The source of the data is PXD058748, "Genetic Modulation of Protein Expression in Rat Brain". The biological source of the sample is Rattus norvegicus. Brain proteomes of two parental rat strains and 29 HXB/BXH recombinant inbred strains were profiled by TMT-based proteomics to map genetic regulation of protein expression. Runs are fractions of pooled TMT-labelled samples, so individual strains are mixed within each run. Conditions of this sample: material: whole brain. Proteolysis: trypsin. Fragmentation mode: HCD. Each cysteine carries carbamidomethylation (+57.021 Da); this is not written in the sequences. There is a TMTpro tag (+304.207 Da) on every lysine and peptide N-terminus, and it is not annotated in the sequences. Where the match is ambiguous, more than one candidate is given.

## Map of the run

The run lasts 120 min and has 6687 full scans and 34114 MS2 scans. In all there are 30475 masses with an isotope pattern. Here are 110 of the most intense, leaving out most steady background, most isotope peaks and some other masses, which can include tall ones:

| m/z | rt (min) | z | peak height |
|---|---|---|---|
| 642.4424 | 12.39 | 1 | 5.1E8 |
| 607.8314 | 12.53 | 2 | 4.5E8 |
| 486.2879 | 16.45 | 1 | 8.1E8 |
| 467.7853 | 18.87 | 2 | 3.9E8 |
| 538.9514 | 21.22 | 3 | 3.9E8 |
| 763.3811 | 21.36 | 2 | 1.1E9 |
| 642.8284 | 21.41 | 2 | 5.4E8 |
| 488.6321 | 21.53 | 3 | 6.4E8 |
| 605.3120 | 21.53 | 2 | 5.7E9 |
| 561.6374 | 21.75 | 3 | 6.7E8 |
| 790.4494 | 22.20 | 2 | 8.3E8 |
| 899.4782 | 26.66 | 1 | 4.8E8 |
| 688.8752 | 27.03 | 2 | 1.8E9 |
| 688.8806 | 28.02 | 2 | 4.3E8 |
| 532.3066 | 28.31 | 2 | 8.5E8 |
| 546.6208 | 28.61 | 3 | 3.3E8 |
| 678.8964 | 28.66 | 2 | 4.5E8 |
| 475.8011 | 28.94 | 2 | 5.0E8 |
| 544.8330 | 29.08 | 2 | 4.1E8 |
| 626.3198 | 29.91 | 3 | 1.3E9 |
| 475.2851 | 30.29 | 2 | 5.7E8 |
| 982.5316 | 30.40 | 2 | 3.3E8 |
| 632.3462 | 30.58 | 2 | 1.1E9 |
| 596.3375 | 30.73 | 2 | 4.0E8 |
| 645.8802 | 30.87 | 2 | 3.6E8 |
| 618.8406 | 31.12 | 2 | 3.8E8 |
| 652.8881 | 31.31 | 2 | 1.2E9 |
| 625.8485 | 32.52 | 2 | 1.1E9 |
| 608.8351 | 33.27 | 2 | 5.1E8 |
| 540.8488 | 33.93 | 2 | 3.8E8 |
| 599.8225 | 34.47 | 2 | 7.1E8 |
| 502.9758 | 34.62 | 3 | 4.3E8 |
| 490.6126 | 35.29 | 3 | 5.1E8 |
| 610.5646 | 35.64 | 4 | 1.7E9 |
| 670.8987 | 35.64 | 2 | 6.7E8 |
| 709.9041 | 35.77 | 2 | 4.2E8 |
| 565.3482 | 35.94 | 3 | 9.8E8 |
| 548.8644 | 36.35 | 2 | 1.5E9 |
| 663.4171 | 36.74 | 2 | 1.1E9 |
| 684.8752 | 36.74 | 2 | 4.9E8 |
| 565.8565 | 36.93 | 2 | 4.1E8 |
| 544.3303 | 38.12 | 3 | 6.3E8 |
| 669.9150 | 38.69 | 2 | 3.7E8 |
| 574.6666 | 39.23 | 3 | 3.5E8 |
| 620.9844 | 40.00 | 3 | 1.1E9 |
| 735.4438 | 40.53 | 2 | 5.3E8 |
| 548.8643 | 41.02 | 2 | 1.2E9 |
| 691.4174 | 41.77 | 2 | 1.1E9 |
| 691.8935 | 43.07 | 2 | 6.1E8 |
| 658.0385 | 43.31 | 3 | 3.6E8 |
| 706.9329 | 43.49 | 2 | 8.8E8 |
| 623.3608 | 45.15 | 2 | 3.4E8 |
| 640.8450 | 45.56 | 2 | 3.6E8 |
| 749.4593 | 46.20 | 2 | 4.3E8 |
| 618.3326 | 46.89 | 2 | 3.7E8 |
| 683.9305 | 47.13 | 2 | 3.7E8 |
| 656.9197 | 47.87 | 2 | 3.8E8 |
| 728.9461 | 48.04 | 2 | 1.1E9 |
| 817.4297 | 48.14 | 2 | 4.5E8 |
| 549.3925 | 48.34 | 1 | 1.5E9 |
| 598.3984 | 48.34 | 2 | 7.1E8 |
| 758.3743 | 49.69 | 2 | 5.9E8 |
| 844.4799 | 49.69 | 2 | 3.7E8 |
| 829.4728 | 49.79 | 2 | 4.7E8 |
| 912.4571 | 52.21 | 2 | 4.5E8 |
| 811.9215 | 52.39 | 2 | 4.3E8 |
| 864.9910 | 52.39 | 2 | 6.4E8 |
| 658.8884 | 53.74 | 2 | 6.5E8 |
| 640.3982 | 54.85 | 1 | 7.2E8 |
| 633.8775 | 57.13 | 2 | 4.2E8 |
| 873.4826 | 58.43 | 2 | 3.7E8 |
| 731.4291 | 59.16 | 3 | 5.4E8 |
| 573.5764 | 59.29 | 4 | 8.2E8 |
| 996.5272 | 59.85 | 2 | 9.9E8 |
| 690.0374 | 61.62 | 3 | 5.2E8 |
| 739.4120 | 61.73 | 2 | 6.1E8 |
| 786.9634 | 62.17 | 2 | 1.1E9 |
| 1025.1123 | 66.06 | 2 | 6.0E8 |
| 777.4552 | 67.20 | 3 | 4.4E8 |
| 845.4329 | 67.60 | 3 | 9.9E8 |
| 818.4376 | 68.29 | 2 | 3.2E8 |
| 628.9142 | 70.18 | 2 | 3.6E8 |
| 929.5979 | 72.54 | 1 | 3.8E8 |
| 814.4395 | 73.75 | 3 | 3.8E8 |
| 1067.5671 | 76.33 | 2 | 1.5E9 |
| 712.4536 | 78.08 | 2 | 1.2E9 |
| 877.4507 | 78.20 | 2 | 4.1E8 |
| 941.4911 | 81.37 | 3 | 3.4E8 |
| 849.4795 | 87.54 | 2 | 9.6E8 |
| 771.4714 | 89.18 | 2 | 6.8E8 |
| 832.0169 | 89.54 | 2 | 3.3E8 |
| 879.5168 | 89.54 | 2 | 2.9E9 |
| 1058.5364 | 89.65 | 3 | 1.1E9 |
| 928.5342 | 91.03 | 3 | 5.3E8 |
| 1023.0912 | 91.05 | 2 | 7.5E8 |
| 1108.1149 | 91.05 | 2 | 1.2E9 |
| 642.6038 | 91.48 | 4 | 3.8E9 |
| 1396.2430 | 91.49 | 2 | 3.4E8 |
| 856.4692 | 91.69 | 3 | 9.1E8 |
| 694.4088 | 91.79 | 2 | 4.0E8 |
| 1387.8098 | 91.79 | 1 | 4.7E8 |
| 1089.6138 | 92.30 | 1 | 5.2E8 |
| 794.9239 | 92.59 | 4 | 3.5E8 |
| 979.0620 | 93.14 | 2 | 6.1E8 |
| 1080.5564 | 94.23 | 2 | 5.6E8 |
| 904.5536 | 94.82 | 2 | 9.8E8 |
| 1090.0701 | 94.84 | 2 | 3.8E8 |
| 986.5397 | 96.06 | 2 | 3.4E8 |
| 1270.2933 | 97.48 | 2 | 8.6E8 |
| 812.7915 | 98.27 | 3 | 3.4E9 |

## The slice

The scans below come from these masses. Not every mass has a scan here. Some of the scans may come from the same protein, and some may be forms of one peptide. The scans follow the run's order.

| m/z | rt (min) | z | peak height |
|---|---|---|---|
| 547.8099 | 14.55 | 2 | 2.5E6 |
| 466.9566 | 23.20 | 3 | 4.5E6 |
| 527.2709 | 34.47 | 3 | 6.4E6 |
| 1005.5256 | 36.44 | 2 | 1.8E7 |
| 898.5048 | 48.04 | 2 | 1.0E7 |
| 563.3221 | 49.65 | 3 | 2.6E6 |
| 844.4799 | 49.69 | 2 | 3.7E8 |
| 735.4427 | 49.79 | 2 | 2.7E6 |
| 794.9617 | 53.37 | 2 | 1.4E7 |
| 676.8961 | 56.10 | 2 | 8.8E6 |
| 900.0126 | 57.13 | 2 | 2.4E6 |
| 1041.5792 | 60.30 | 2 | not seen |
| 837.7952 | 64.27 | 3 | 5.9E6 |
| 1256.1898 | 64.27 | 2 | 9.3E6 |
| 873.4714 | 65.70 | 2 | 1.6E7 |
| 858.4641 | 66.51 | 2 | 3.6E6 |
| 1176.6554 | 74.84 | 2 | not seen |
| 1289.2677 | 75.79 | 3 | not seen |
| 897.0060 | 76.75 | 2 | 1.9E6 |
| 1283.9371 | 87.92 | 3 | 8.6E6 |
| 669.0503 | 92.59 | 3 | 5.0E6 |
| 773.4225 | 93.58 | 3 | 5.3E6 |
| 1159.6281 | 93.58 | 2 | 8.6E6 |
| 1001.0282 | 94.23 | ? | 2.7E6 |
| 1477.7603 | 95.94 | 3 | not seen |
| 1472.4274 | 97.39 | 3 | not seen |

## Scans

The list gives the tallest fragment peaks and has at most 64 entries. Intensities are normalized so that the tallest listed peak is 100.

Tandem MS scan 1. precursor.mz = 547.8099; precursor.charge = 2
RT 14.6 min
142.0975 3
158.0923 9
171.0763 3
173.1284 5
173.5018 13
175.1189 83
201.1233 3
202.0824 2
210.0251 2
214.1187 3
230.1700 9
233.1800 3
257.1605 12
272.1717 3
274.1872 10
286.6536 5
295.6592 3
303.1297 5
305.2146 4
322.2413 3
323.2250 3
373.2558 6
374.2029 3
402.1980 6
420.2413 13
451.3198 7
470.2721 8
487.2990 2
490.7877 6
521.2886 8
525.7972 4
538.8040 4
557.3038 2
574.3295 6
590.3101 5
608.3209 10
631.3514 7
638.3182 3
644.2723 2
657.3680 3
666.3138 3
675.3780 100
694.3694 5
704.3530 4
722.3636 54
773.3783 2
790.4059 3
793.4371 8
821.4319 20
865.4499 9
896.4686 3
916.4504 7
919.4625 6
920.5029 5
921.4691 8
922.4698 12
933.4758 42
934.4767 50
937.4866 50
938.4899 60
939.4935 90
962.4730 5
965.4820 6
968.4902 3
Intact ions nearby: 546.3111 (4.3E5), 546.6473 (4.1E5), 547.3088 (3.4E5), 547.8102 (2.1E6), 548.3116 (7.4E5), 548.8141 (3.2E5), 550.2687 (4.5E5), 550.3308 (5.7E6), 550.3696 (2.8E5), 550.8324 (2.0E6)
Ion assignments: y1-NH3 158.0923; y1 175.1189; internal SN 202.0824; internal NV 214.1187; y2-NH3 257.1605; y2 274.1872; internal TSN 303.1297; tag ion 305.2146; y3 373.2558; internal TSNV 402.1980; b1 420.2413; y4-NH3 470.2721; y4 487.2990; b2 521.2886; p-H2O^2+ 538.8040; y5-NH3 557.3038; y5 574.3295; b3-H2O 590.3101; b3 608.3209; y6-H2O 657.3680; y6 675.3780; a4 694.3694; b4-H2O 704.3530; b4 722.3636; a5 793.4371; b5 821.4319; b6 920.5029
Call: DTSNVVR 0.99

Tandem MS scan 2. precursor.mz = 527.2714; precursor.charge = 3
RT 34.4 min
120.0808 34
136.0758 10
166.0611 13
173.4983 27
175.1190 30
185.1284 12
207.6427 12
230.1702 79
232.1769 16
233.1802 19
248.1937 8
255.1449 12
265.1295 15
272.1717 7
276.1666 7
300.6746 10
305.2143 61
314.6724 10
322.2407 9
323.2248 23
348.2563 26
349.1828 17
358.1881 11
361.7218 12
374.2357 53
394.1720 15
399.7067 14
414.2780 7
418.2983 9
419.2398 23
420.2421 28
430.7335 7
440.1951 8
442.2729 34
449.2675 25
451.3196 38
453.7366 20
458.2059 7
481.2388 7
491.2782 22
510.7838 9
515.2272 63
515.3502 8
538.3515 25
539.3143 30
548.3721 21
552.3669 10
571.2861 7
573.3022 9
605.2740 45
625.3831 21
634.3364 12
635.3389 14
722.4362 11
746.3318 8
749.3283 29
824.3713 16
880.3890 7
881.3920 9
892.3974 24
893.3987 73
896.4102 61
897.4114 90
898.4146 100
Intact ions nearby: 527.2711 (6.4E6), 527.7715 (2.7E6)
Ion assignments: y1 175.1190; tag ion 305.2143; b1 420.2421; b4-NH3^2+ 440.1951; y4 442.2729; b4 896.4102
Call: DRCCELPGLR 0.55

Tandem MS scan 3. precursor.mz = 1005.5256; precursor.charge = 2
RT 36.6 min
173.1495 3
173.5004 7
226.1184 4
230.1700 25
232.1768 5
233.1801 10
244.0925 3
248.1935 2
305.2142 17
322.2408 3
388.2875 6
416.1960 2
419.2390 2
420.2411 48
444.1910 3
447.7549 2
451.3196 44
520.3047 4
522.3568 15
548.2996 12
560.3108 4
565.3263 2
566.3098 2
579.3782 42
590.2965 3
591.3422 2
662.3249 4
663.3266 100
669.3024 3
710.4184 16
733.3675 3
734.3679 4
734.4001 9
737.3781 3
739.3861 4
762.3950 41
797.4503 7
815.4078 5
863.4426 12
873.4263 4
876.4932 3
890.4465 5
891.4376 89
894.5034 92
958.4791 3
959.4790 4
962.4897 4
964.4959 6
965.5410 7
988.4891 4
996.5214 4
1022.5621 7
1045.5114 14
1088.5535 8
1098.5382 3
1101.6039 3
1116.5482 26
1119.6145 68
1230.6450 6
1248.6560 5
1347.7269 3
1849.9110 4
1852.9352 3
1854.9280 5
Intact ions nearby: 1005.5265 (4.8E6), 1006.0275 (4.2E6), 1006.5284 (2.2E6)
Ion assignments: internal PGA 226.1184; internal QD 244.0925; tag ion 305.2142; b1 420.2411; internal PSMGA 444.1910; y1 451.3196; a2 520.3047; y2 522.3568; b2 548.2996; y9^2+ 560.3108; y3 579.3782; b3 663.3266; y4 710.4184; a4 734.4001; b4 762.3950; y5 797.4503; a5 863.4426; b5-H2O 873.4263; y6-H2O 876.4932; b5 891.4376; y6 894.5034; y7 965.5410; b6 988.4891; p-H2O^2+ 996.5214; y8 1022.5621; b7 1045.5114; a8 1088.5535; b8-H2O 1098.5382; y9-H2O 1101.6039; b8 1116.5482; y9 1119.6145; y10-H2O 1230.6450; y10 1248.6560; y11 1347.7269
Call: DQDVEPGAPSMGAK 0.99

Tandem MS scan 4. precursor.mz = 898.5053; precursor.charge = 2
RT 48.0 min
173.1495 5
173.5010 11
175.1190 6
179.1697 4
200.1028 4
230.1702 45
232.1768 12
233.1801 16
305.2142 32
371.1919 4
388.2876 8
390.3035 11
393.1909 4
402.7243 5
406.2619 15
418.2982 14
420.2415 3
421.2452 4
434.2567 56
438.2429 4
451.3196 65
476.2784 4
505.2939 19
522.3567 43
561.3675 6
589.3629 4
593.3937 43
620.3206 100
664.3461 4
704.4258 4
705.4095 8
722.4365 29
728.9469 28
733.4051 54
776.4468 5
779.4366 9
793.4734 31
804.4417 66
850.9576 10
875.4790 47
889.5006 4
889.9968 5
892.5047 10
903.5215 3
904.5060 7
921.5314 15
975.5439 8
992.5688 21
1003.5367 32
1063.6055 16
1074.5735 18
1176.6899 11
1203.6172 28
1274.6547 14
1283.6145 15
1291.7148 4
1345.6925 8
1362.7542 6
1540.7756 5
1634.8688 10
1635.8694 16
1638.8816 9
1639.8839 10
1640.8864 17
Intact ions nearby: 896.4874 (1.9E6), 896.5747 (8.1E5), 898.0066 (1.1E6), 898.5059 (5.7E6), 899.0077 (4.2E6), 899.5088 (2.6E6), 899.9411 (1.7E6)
Ion assignments: internal AQ 200.1028; tag ion 305.2142; internal ADLA 371.1919; a1 406.2619; b1 434.2567; y1 451.3196; b2 505.2939; y2 522.3567; y3 593.3937; b3 620.3206; y4-H2O 704.4258; y4-NH3 705.4095; y4 722.4365; b4 733.4051; y5-NH3 776.4468; y5 793.4734; b5 804.4417; b6 875.4790; p-H2O^2+ 889.5006; p-NH3^2+ 889.9968; y6-H2O 903.5215; y6-NH3 904.5060; y6 921.5314; y7-NH3 975.5439; y7 992.5688; b7 1003.5367; y8 1063.6055; b8 1074.5735; y9 1176.6899; b9 1203.6172; b10 1274.6547; y10 1291.7148; b11 1345.6925; y11 1362.7542
Call: EADLAAQAEAAK 0.99

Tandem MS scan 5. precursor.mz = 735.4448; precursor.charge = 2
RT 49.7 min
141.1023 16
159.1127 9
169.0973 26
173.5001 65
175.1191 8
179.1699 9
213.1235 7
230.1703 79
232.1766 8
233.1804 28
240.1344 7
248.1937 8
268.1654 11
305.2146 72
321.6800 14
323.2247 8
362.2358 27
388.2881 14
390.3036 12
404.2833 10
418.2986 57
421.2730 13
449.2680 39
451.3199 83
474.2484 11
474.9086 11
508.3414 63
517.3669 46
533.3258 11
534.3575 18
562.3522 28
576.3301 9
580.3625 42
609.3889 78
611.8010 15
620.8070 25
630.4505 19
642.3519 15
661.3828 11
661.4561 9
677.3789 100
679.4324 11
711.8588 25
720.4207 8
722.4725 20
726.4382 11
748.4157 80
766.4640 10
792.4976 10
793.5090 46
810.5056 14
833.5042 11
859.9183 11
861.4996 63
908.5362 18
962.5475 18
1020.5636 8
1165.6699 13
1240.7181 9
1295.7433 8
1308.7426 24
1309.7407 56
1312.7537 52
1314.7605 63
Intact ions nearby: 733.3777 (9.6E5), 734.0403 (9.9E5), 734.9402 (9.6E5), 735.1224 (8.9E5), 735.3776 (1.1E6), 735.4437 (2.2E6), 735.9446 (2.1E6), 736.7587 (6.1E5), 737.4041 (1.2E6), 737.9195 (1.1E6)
Ion assignments: tag ion 305.2146; b1 362.2358; a2 421.2730; b2 449.2680; y1 451.3199; y2 508.3414; a3 534.3575; b3 562.3522; y3 609.3889; b4 677.3789; a5 720.4207; y4 722.4725; p-H2O^2+ 726.4382; b5 748.4157; y5 793.5090; a6 833.5042; b6 861.4996; y6 908.5362; b7 962.5475
Call: GSIDAITGK 0.99

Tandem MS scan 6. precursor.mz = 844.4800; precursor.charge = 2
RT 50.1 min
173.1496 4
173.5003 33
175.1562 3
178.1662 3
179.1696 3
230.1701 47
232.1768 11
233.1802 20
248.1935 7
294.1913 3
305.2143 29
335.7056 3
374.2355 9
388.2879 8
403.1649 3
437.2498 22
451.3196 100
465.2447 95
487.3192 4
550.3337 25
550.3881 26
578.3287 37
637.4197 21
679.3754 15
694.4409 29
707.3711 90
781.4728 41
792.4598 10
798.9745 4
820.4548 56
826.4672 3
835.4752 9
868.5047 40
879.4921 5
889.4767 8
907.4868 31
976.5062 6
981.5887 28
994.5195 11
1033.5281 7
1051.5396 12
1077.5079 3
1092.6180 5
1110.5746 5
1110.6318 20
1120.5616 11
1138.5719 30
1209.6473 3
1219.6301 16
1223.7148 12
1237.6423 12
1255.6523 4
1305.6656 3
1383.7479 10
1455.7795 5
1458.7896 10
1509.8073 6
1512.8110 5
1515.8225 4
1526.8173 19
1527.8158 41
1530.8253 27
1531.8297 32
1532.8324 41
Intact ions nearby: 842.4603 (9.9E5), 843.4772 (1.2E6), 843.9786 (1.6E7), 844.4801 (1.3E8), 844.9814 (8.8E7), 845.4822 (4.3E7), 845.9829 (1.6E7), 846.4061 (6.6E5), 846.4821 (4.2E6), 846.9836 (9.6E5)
Ion assignments: tag ion 305.2143; a1 437.2498; y1 451.3196; b1 465.2447; a2 550.3337; y2 550.3881; b2 578.3287; y3 637.4197; a3 679.3754; y4 694.4409; b3 707.3711; y5 781.4728; a4 792.4598; b4 820.4548; p-H2O^2+ 835.4752; y6 868.5047; a5 879.4921; b5-H2O 889.4767; b5 907.4868; b6-H2O 976.5062; y7 981.5887; b6 994.5195; b7-H2O 1033.5281; b7 1051.5396; y8-H2O 1092.6180; a8 1110.5746; y8 1110.6318; b8-H2O 1120.5616; b8 1138.5719; a9 1209.6473; b9-H2O 1219.6301; y9 1223.7148; b9 1237.6423
Call: CIELSSGSVK 0.99

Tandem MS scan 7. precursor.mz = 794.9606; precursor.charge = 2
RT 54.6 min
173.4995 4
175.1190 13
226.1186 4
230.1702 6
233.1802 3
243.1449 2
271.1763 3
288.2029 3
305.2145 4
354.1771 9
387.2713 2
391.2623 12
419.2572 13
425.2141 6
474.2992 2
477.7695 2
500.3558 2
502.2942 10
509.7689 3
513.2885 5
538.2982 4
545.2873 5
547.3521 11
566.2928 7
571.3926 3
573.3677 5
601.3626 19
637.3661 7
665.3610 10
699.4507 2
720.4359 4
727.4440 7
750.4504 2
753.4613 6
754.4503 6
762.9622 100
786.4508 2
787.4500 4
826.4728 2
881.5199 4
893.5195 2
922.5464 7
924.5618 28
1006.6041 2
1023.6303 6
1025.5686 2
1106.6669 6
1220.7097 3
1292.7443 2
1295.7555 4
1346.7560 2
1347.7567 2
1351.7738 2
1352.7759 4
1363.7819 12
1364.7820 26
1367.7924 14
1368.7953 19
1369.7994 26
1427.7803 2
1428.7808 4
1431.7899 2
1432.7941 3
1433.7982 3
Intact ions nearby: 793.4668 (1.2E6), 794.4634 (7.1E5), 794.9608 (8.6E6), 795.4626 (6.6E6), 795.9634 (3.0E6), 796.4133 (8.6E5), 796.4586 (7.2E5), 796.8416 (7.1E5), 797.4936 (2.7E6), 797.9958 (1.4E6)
Ion assignments: y1 175.1190; y2-NH3 271.1763; y2 288.2029; tag ion 305.2145; internal PQQ 354.1771; y3 387.2713; a1 391.2623; b1 419.2572; internal PQQA 425.2141; y4 500.3558; b2-CH4SO 502.2942; a2 538.2982; b2 566.2928; y5 571.3926; b3-CH4SO 601.3626; a3 637.3661; b3 665.3610; y6 699.4507; p-CH4SO^2+ 762.9622; p-NH3^2+ 786.4508; b5-CH4SO 826.4728; y8 924.5618; y9-NH3 1006.6041; y9 1023.6303; b7-CH4SO 1025.5686; y10-CH4SO 1106.6669
Call: NM(ox)VPQQALVIR 0.99

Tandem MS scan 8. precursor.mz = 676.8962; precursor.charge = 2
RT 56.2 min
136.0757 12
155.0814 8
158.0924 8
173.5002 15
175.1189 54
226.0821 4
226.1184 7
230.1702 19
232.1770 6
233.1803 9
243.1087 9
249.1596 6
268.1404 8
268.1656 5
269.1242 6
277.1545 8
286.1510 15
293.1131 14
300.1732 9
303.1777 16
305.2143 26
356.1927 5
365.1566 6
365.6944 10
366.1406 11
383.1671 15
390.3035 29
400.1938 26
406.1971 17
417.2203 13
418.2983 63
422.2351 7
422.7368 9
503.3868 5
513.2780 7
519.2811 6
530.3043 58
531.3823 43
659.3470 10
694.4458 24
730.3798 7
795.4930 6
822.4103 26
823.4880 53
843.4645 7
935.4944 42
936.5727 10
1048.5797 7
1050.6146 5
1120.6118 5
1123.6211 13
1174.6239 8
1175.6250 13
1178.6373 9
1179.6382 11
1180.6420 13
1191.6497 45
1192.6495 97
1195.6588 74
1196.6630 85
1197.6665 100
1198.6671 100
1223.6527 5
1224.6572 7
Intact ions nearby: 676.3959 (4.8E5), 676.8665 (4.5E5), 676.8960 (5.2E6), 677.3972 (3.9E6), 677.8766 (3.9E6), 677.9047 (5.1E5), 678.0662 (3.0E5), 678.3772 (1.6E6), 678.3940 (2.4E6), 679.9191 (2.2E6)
Ion assignments: Imm-Y 136.0757; y1-NH3 158.0924; y1 175.1189; y2-NH3 286.1510; y2 303.1777; tag ion 305.2143; internal INQ 356.1927; a1 390.3035; y3-NH3 400.1938; internal LYE 406.1971; y3 417.2203; b1 418.2983; a2 503.3868; y4-NH3 513.2780; internal LYEI 519.2811; y4 530.3043; b2 531.3823; y5 659.3470; b3 694.4458; a4 795.4930; y6 822.4103; b4 823.4880; y7 935.4944; b5 936.5727; b6 1050.6146
Call: LLYEINQR 0.35 or LLYEIQNR 0.20 or LLYELQNR 0.20

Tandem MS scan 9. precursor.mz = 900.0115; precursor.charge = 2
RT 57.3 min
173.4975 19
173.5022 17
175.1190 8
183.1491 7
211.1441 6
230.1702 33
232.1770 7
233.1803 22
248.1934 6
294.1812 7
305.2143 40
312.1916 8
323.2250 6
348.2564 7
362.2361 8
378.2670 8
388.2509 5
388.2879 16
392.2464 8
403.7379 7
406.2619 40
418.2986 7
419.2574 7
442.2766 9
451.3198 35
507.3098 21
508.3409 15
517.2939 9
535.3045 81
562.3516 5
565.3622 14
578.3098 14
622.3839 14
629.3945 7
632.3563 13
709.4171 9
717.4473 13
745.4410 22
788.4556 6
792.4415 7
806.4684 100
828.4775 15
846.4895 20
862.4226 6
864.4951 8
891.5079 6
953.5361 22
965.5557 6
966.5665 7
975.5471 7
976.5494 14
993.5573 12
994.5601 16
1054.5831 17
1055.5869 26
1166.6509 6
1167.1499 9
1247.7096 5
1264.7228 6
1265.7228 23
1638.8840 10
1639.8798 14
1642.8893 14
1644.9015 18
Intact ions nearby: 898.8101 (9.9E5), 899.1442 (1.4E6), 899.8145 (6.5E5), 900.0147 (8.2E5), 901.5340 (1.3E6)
Ion assignments: internal PI-CO 183.1491; internal PI 211.1441; internal PIT-H2O 294.1812; tag ion 305.2143; internal PIT 312.1916; a1 378.2670; y6^2+ 403.7379; b1 406.2619; y1 451.3198; a2 507.3098; y2 508.3409; b2-H2O 517.2939; b2 535.3045; y3 565.3622; y4 622.3839; b3 632.3563; y5 709.4171; a4 717.4473; b4 745.4410; y6-H2O 788.4556; y6 806.4684; b5-H2O 828.4775; b5 846.4895; p-NH3^2+ 891.5079; y7 953.5361; a6 965.5557; a6 M+1 966.5665; b6-H2O 975.5471; b6 993.5573; y8 1054.5831; y10 1264.7228
Call: TEPITFPSGGGK 0.99

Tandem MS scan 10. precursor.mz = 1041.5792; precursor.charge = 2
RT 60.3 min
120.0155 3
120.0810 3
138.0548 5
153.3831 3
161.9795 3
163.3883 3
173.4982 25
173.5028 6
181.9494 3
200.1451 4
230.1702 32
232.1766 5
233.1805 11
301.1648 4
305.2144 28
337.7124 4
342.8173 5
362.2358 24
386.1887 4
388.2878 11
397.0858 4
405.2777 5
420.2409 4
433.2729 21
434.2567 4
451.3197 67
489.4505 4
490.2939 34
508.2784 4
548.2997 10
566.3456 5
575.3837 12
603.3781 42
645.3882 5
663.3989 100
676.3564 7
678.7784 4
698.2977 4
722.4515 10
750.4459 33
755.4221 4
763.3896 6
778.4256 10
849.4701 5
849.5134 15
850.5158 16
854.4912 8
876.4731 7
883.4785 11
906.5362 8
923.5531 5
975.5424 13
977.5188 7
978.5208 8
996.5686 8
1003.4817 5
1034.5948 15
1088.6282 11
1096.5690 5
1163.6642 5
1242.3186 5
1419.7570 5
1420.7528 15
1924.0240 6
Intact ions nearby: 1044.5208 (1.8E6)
Ion assignments: Imm-F 120.0810; tag ion 305.2144; b1 362.2358; a2 405.2777; b2 433.2729; y1 451.3197; b3 490.2939; y2 566.3456; a4 575.3837; b4 603.3781; y3-H2O 645.3882; y3 663.3989; a5 722.4515; b5 750.4459; y4 778.4256; y5 849.4701; b6 849.5134; b6 M+1 850.5158; b7 906.5362; y7 977.5188; y7 M+1 978.5208; b8 1034.5948; b13 1419.7570
Call: GAGLFVGQAGAADPDK 0.99

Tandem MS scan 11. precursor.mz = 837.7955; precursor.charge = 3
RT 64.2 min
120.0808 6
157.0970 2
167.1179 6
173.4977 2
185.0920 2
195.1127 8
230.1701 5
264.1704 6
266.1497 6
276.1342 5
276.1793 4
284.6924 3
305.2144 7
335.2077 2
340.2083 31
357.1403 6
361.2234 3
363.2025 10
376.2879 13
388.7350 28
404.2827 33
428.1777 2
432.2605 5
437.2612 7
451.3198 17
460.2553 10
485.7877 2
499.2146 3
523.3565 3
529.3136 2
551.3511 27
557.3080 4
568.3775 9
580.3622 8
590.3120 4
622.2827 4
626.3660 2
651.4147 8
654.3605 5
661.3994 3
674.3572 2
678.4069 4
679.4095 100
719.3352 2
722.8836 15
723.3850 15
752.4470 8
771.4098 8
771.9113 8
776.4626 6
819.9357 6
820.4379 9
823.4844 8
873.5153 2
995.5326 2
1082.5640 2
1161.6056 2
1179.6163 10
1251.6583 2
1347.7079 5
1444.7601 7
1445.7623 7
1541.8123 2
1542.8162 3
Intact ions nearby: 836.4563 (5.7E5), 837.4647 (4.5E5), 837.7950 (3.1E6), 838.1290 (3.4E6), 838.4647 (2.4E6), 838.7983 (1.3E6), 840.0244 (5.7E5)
Ion assignments: Imm-F 120.0808; internal PS-CO 157.0970; internal PP-CO 167.1179; internal PS 185.0920; internal PP 195.1127; internal PPA 266.1497; internal FQ 276.1342; tag ion 305.2144; internal PSGD 357.1403; internal PPPA 363.2025; a1 376.2879; b1 404.2827; internal PSGDA 428.1777; y1 451.3198; internal PPPPA 460.2553; internal PSGDAA 499.2146; a2 523.3565; b2 551.3511; internal PPPPPA 557.3080; y2 580.3622; y9^2+ 590.3120; a3 651.4147; b3-H2O 661.3994; y11^2+ 674.3572; b3 679.4095; y12^2+ 722.8836; y12^2+ M+1 723.3850; y4 752.4470; y13^2+ 771.4098; y13^2+ M+1 771.9113; b4 776.4626; y14^2+ 819.9357; y14^2+ M+1 820.4379; y5 823.4844; b5 873.5153; y7 995.5326; y8 1082.5640; y9-H2O 1161.6056; y9 1179.6163; y11 1347.7079; y12 1444.7601; y12 M+1 1445.7623; y13 1541.8123; y13 M+1 1542.8162
Call: VFQPPPPPPAPSGDAATEK 0.99

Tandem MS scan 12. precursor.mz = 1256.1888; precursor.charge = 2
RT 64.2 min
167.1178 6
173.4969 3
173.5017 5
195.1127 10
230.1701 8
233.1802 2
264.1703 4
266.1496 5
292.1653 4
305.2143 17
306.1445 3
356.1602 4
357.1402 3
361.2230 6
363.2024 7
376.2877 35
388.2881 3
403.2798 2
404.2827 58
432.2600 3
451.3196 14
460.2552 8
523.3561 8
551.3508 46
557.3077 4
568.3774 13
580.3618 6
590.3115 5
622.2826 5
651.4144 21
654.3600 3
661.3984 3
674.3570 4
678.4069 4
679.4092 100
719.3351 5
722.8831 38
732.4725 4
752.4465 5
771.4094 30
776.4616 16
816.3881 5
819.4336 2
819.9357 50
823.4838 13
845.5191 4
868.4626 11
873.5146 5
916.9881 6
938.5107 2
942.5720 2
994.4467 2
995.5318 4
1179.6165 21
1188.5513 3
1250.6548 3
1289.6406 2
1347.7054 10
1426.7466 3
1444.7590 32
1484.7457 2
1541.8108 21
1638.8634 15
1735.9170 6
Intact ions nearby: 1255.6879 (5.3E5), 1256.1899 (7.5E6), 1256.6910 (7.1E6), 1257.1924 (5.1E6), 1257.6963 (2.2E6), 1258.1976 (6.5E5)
The same neutral mass as scan 11, in a different charge state and at about the same time. The peaks in common include scan 11's y9^2+, y11, y11^2+, y12, y12^2+, y13, y13^2+ and y14^2+.
Ion assignments: internal PP-CO 167.1178; internal PP 195.1127; internal PPA 266.1496; internal PPP 292.1653; tag ion 305.2143; internal PSGD 357.1402; internal PPPA 363.2024; a1 376.2877; b1 404.2827; y1 451.3196; internal PPPPA 460.2552; a2 523.3561; b2 551.3508; internal PPPPPA 557.3077; y2 580.3618; y9^2+ 590.3115; a3 651.4144; b3-H2O 661.3984; y11^2+ 674.3570; b3 679.4092; y12^2+ 722.8831; y4 752.4465; y13^2+ 771.4094; b4 776.4616; y14^2+ 819.9357; y5 823.4838; a5 845.5191; y15^2+ 868.4626; b5 873.5146; y16^2+ 916.9881; y6 938.5107; y7 995.5318; y9 1179.6165; y10 1250.6548; y11 1347.7054; y12-H2O 1426.7466; y12 1444.7590; y13 1541.8108; y14 1638.8634; y15 1735.9170
Call: VFQPPPPPPAPSGDAATEK 0.99

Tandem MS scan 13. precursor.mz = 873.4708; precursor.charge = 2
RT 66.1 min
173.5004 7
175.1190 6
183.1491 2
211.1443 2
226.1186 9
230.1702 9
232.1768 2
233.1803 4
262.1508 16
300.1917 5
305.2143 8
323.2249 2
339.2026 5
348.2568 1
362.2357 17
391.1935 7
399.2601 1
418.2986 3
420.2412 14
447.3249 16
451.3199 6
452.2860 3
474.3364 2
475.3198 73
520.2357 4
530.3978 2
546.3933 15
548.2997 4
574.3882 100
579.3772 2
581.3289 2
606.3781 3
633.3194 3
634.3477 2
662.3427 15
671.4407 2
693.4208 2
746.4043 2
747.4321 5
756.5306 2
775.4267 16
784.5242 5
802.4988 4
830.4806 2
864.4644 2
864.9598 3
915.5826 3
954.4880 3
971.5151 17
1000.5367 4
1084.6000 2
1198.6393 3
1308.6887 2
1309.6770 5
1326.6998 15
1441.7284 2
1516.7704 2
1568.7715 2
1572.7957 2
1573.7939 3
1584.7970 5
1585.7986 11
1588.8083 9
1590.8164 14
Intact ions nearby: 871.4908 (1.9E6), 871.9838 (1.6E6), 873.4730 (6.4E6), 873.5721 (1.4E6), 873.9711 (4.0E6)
Ion assignments: y1 175.1190; y2 262.1508; tag ion 305.2143; internal LPQ 339.2026; y3 391.1935; b1 420.2412; internal LPQI 452.2860; y4 520.2357; b2 548.2997; internal PQILE 581.3289; y5 633.3194; a3 634.3477; b3 662.3427; y6 746.4043; a4 747.4321; b4 775.4267; p-H2O^2+ 864.4644; p-NH3^2+ 864.9598; y8-NH3 954.4880; y8 971.5151; b6 1000.5367; y9 1084.6000; y10 1198.6393; y11-H2O 1308.6887; y11-NH3 1309.6770; y11 1326.6998
Call: DQNLPQILEESR 0.99

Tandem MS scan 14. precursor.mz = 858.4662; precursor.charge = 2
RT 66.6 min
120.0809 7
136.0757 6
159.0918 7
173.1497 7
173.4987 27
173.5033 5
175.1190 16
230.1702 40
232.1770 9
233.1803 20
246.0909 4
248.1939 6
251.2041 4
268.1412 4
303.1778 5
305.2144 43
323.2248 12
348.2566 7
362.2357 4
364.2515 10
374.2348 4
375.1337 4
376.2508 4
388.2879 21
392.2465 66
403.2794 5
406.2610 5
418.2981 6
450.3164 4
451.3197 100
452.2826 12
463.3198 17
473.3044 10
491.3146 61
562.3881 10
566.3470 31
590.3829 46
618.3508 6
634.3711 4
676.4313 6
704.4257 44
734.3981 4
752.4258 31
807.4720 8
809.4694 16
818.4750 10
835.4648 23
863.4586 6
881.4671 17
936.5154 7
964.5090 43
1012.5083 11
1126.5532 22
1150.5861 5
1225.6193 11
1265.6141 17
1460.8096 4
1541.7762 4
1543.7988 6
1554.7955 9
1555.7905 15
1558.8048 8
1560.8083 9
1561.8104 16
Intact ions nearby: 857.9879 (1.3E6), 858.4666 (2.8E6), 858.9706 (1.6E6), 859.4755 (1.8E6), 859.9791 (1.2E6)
Ion assignments: Imm-W 159.0918; internal NM 246.0909; tag ion 305.2144; a1 364.2515; internal NME 375.1337; b1 392.2465; y1 451.3197; a2 463.3198; b2-H2O 473.3044; b2 491.3146; a3 562.3881; y2 566.3470; b3 590.3829; a4 676.4313; b4 704.4257; y3 752.4258; a5 807.4720; b5 835.4648; y4-H2O 863.4586; y4 881.4671; a6 936.5154; b6 964.5090; y5 1012.5083; y6 1126.5532; b7 1150.5861; y7 1225.6193; b8 1265.6141
Call: SVVNMEWDK 0.99

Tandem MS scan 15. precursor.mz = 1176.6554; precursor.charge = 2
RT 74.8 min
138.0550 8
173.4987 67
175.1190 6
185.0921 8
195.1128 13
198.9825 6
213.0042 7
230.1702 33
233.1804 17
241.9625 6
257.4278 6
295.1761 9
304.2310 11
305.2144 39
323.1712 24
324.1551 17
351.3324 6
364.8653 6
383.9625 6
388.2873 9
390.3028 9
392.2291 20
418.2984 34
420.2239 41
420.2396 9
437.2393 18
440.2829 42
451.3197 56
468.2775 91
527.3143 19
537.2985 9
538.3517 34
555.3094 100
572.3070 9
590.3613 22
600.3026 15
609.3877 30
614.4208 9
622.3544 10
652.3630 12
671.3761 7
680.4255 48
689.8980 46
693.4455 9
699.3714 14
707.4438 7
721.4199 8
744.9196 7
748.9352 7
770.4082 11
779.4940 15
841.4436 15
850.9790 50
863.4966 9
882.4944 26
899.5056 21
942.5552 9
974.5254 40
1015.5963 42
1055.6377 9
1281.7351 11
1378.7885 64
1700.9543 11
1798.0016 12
Ion assignments: internal SP 185.0921; internal PP 195.1128; tag ion 305.2144; internal PPQ 323.1712; internal PPE 324.1551; internal PPPQ 420.2239; internal PPEL 437.2393; a1 440.2829; y1 451.3197; b1 468.2775; a2 527.3143; b2-H2O 537.2985; y2 538.3517; b2 555.3094; internal PPELY 600.3026; y3 609.3877; b3 652.3630; y4 680.4255; y10^2+ 689.8980; internal PPELYV 699.3714; y11-H2O^2+ 744.9196; y5 779.4940; y13^2+ 850.9790; y14^2+ 899.5056; y6 942.5552; b6 974.5254; y7 1055.6377; y9 1281.7351; y10 1378.7885; y13 1700.9543; y14 1798.0016
Call: YSPPPQPPELYVAASK 0.99

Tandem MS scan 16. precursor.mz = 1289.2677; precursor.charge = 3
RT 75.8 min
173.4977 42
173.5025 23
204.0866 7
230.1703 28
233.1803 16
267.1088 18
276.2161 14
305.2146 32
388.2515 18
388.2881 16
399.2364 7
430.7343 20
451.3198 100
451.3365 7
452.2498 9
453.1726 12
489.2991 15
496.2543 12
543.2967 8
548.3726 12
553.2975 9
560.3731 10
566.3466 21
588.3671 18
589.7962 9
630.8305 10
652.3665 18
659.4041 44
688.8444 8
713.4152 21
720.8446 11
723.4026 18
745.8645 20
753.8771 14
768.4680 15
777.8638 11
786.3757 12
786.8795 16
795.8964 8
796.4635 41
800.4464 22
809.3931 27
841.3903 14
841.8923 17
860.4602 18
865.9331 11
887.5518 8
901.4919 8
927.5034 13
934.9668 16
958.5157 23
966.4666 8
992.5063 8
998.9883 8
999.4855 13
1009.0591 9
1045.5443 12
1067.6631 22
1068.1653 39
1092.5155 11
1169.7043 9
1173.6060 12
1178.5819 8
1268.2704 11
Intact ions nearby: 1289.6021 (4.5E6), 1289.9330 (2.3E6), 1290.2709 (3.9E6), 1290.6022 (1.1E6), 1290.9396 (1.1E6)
Ion assignments: tag ion 305.2146; b5^2+ 430.7343; y1 451.3198; b1 452.2498; internal HEAD 453.1726; b2-CH4SO 489.2991; b6^2+ 496.2543; b2 553.2975; y2 566.3466; b3-CH4SO 588.3671; b3 652.3665; b4-CH4SO 659.4041; y3 713.4152; b4 723.4026; b5-CH4SO 796.4635; y4 800.4464; b11^2+ 841.3903; b11^2+ M+1 841.8923; b5 860.4602; y5 901.4919; b6-CH4SO 927.5034; y6 958.5157; b13^2+ 966.4666; y7 1045.5443; y8 1173.6060
Call: M(ox)TVAHMWFDNQIHEADTTEDQSGTSFDK 0.99

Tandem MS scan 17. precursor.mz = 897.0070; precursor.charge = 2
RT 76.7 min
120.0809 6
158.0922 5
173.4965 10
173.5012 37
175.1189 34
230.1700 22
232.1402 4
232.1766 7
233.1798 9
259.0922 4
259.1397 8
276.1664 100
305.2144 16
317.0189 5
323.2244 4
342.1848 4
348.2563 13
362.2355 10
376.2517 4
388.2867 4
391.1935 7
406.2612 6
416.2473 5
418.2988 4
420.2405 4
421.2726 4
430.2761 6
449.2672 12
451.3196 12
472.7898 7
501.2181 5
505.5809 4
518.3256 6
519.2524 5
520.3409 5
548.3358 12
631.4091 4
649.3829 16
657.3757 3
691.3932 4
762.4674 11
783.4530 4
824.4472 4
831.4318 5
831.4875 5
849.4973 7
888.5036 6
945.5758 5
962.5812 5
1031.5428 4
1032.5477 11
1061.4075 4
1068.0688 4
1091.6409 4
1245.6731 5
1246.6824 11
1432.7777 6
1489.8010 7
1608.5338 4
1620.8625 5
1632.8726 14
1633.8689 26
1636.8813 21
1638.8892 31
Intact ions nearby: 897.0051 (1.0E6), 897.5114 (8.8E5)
Ion assignments: y1-NH3 158.0922; y1 175.1189; y2-NH3 259.1397; y2 276.1664; tag ion 305.2144; b1 362.2355; y3 391.1935; a2 421.2726; b2 449.2672; y4 519.2524; a3 520.3409; b3 548.3358; b4 649.3829; b5 762.4674; y7 831.4318; b6-H2O 831.4875; b6 849.4973; b7 962.5812; y9 1031.5428; y11 1245.6731
Call: GSVTISLQALQDTR 0.99

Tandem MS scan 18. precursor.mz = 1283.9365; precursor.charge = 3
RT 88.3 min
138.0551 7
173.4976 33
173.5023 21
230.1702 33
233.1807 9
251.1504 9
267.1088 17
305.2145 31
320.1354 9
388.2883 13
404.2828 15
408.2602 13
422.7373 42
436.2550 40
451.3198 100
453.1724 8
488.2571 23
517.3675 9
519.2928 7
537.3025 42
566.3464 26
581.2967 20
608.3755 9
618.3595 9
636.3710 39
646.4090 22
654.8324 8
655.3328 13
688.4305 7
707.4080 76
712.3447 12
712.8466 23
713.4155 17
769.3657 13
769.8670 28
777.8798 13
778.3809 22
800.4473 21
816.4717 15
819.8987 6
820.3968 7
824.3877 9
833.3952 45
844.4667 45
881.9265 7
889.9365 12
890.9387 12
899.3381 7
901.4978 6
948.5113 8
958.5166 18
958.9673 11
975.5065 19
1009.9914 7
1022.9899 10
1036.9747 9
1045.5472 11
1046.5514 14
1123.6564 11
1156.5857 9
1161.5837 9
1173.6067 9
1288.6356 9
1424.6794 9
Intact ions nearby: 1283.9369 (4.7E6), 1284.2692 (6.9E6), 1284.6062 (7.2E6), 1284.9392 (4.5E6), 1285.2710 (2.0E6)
Against scan 16, the neutral mass is about 15.99 Da lighter. The peaks in common include that scan's y1, y2, y3, y4, y5, y6, y7 and y8. Moved by the same mass: scan 16's b1 to 436.2550, b2 to 537.3025, b3 to 636.3710, b4 to 707.4080, b5 to 844.4667.
Ion assignments: internal IH 251.1504; internal HE 267.1088; tag ion 305.2145; a1 408.2602; b5^2+ 422.7373; b1 436.2550; y1 451.3198; internal HEAD 453.1724; b6^2+ 488.2571; b2-H2O 519.2928; b2 537.3025; y2 566.3464; b7^2+ 581.2967; a3 608.3755; b3-H2O 618.3595; b3 636.3710; b8^2+ 654.8324; b4 707.4080; b9^2+ 712.3447; y3 713.4155; b10^2+ 769.3657; y4 800.4473; a5 816.4717; b11-H2O^2+ 824.3877; b11^2+ 833.3952; b5 844.4667; b12^2+ 889.9365; y5 901.4978; y6 958.5166; b6 975.5065; b14^2+ 1022.9899; y7 1045.5472; y7 M+1 1046.5514; y8-NH3 1156.5857; b7 1161.5837; y8 1173.6067; y9 1288.6356
Call: MTVAHMWFDNQIHEADTTEDQSGTSFDK 0.99

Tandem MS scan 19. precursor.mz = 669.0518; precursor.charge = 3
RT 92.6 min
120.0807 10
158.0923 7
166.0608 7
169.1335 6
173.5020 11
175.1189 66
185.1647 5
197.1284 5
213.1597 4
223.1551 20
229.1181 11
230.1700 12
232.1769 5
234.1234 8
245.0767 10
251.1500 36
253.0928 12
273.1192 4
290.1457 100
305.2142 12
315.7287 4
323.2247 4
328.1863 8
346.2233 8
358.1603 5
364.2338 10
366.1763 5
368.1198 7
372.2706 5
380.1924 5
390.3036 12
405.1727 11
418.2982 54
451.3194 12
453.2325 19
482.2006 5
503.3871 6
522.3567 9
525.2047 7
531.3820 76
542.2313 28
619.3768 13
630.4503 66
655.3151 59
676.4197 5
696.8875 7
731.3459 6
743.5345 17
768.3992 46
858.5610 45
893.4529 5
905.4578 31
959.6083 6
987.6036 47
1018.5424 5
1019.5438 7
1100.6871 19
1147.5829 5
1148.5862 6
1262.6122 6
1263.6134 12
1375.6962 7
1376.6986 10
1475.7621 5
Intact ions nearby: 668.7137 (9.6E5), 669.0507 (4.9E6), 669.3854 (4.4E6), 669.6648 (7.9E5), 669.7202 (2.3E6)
Ion assignments: y1-NH3 158.0923; y1 175.1189; internal IV-CO 185.1647; internal IV 213.1597; internal IH-CO 223.1551; internal LD 229.1181; internal DE 245.0767; internal IH 251.1500; internal HD 253.0928; y2-NH3 273.1192; y2 290.1457; tag ion 305.2142; internal VLD 328.1863; internal LDE 358.1603; internal IHL 364.2338; internal LHD 366.1763; internal HDD 368.1198; internal EIH 380.1924; a1 390.3036; y3 405.1727; b1 418.2982; y7^2+ 453.2325; a2 503.3871; y4-NH3 525.2047; b2 531.3820; y4 542.2313; b8^2+ 619.3768; b3 630.4503; y5 655.3151; b4 743.5345; y6 768.3992; b5 858.5610; y7 905.4578; a6 959.6083; b6 987.6036; y8 1018.5424; y8 M+1 1019.5438; b7 1100.6871; y9 1147.5829; y9 M+1 1148.5862; y10 1262.6122; y11 1375.6962; y11 M+1 1376.6986
Call: LIVLDEIHLLHDDR 0.99

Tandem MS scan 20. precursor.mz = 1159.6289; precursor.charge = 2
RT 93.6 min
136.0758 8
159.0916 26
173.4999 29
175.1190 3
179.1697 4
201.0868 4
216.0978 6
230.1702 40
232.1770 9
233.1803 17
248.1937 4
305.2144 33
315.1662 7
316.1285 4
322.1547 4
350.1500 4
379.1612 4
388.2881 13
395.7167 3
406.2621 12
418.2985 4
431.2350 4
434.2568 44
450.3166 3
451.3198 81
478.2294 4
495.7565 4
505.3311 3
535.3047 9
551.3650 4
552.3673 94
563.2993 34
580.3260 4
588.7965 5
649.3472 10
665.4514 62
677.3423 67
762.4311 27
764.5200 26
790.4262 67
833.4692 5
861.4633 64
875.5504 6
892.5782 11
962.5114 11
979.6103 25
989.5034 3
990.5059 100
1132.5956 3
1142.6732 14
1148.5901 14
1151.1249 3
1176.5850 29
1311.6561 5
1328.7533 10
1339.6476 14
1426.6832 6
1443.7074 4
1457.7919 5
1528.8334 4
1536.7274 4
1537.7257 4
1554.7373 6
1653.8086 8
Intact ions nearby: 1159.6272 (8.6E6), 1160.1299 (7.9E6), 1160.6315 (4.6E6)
Ion assignments: Imm-Y 136.0758; Imm-W 159.0916; internal AE 201.0868; internal SQ 216.0978; tag ion 305.2144; internal SQV 315.1662; internal EW 316.1285; internal WY-CO 322.1547; internal WY 350.1500; internal YSQ 379.1612; a1 406.2621; b1 434.2568; y1 451.3198; internal YSQV 478.2294; a2 535.3047; y2 552.3673; b2 563.2993; a3 649.3472; y3 665.4514; b3 677.3423; a4 762.4311; y4 764.5200; b4 790.4262; a5 833.4692; b5 861.4633; y5-NH3 875.5504; y5 892.5782; a6 962.5114; y6 979.6103; b6 990.5059; y7 1142.6732; a7 1148.5901; p-NH3^2+ 1151.1249; b7 1176.5850; a8 1311.6561; y8 1328.7533; b8 1339.6476; b9 1426.6832; y9 1457.7919; y10 1528.8334; b10-H2O 1536.7274; b10-NH3 1537.7257; b10 1554.7373; b11 1653.8086
Call: EENLAEWYSQVITK 0.99

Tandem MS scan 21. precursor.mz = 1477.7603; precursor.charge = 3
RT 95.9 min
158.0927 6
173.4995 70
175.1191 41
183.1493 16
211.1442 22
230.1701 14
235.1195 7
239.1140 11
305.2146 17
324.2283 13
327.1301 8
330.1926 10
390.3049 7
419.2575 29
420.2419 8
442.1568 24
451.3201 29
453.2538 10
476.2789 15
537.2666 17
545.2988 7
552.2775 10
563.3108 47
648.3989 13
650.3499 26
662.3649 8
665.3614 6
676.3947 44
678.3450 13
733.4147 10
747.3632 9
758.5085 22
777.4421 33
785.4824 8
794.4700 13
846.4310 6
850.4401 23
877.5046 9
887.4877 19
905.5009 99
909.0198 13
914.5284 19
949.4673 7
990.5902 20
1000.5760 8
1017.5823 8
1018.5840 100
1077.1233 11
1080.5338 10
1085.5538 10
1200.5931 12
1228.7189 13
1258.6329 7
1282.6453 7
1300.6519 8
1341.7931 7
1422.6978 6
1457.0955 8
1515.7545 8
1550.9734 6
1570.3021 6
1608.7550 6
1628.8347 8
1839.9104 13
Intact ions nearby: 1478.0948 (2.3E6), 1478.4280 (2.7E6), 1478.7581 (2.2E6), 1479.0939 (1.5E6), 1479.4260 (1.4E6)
Ion assignments: y1-NH3 158.0927; y1 175.1191; internal IP-CO 183.1493; internal IP 211.1442; internal HP 235.1195; internal TH 239.1140; tag ion 305.2146; internal IPI 324.2283; internal PND 327.1301; b1 419.2575; internal PNDD 442.1568; b2 476.2789; b3-H2O 545.2988; y4 552.2775; b3 563.3108; a4 648.3989; y5 665.3614; b4 676.3947; b5 777.4421; y7 850.4401; a6 877.5046; b6-H2O 887.4877; b6 905.5009; a7 990.5902; b7-H2O 1000.5760; b7 1018.5840; y9 1080.5338; y19-NH3^2+ 1085.5538; b9 1228.7189; y22^2+ 1258.6329; y16 1839.9104
Call: NGSITQIPILTM(ox)PNDDITHPIPDLTGYITEGQIYVDR 0.90

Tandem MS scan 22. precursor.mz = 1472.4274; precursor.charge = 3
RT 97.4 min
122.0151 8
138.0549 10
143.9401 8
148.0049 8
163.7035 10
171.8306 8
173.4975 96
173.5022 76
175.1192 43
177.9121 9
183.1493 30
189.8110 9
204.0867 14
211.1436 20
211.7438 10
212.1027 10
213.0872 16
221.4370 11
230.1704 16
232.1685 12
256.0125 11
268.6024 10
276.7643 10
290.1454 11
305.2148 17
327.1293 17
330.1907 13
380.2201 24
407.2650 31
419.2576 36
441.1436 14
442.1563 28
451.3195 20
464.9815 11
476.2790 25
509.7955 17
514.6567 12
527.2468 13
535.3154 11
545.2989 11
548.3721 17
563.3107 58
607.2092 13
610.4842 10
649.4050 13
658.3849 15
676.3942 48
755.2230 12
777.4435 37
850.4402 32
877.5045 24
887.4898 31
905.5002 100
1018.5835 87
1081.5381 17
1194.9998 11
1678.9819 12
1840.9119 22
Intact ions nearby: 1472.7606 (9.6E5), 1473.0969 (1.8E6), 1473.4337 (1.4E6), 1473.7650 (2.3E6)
Relative to scan 21, this peptide measures about 16.00 Da lighter. The peaks in common include scan 21's b2, b3, b4, b5, b6, b7, y1 and y7.
Ion assignments: y1 175.1192; internal IP-CO 183.1493; internal IP 211.1436; internal PN 212.1027; internal PD 213.0872; y2 290.1454; tag ion 305.2148; internal PND 327.1293; b1 419.2576; internal PNDD 442.1563; b2 476.2790; a3 535.3154; b3-H2O 545.2989; b3 563.3107; b4-H2O 658.3849; b4 676.3942; b5 777.4435; y7 850.4402; a6 877.5045; b6-H2O 887.4898; b6 905.5002; b7 1018.5835
Call: NGSITQIPILTMPNDDITHPIPDLTGYITEGQIYVDR 0.90

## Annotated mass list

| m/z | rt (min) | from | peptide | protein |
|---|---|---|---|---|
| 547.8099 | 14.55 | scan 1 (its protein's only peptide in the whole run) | DTSNVVR | Camkv (rests on one peptide) |
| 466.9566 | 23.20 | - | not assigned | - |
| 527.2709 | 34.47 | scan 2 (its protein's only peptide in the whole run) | DRCCELPGLR (uncertain) | Col14a1, if the peptide is right (rests on one peptide) |
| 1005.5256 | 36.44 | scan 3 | DQDVEPGAPSMGAK | Eprs1 |
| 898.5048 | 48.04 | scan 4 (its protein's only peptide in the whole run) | EADLAAQAEAAK | Mrpl11 (rests on one peptide) |
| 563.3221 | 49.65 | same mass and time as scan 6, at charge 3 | CIELSSGSVK | Atp1a3 |
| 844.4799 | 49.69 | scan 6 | CIELSSGSVK | Atp1a3 |
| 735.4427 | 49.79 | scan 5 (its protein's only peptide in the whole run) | GSIDAITGK | Plxnd1 (rests on one peptide) |
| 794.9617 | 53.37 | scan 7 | NM(ox)VPQQALVIR | Atp1a3 (or a close relative) |
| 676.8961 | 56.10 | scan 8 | LLYEINQR (only a guess) | - |
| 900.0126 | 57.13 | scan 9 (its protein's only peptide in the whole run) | TEPITFPSGGGK | Strn3 (rests on one peptide) |
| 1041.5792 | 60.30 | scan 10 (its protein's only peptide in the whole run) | GAGLFVGQAGAADPDK | Col18a1 (rests on one peptide) |
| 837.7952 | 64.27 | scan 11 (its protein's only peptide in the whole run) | VFQPPPPPPAPSGDAATEK | Ppp1r9b (rests on one peptide) |
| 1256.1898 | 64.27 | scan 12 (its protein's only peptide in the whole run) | VFQPPPPPPAPSGDAATEK | Ppp1r9b (rests on one peptide) |
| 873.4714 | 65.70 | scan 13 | DQNLPQILEESR | Cntnap1 |
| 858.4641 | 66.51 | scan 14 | SVVNMEWDK | Eprs1 |
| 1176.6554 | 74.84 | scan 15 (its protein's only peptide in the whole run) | YSPPPQPPELYVAASK | Naa35 (rests on one peptide) |
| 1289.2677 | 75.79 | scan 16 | M(ox)TVAHMWFDNQIHEADTTEDQSGTSFDK | Atp1a3 |
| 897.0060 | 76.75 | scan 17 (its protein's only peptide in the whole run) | GSVTISLQALQDTR | Lnpep (rests on one peptide) |
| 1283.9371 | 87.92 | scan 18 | MTVAHMWFDNQIHEADTTEDQSGTSFDK | Atp1a3 |
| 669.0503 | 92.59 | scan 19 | LIVLDEIHLLHDDR | Snrnp200 |
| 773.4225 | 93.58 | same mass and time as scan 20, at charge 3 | EENLAEWYSQVITK | Eprs1 |
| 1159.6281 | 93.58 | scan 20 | EENLAEWYSQVITK | Eprs1 |
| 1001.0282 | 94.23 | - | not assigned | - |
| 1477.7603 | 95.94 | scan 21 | NGSITQIPILTM(ox)PNDDITHPIPDLTGYITEGQIYVDR | Atp6v1b2 |
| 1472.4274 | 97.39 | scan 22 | NGSITQIPILTMPNDDITHPIPDLTGYITEGQIYVDR | Atp6v1b2 |

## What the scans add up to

- Scans 3, 14 and 20: 3 peptides of Bifunctional glutamate/proline--tRNA ligase (Eprs1, A0A8I6GJ92). These scans cover residues 483-491, 1028-1041 and 1471-1484 of its 1519 residues.
- Scans 6, 7, 16 and 18: 3 peptides of Sodium/potassium-transporting ATPase subunit alpha-3 (Atp1a3, P06687). These scans cover residues 153-163, 376-403 and 449-458 of its 1013 residues. 1 of the peptides could also come from a close relative.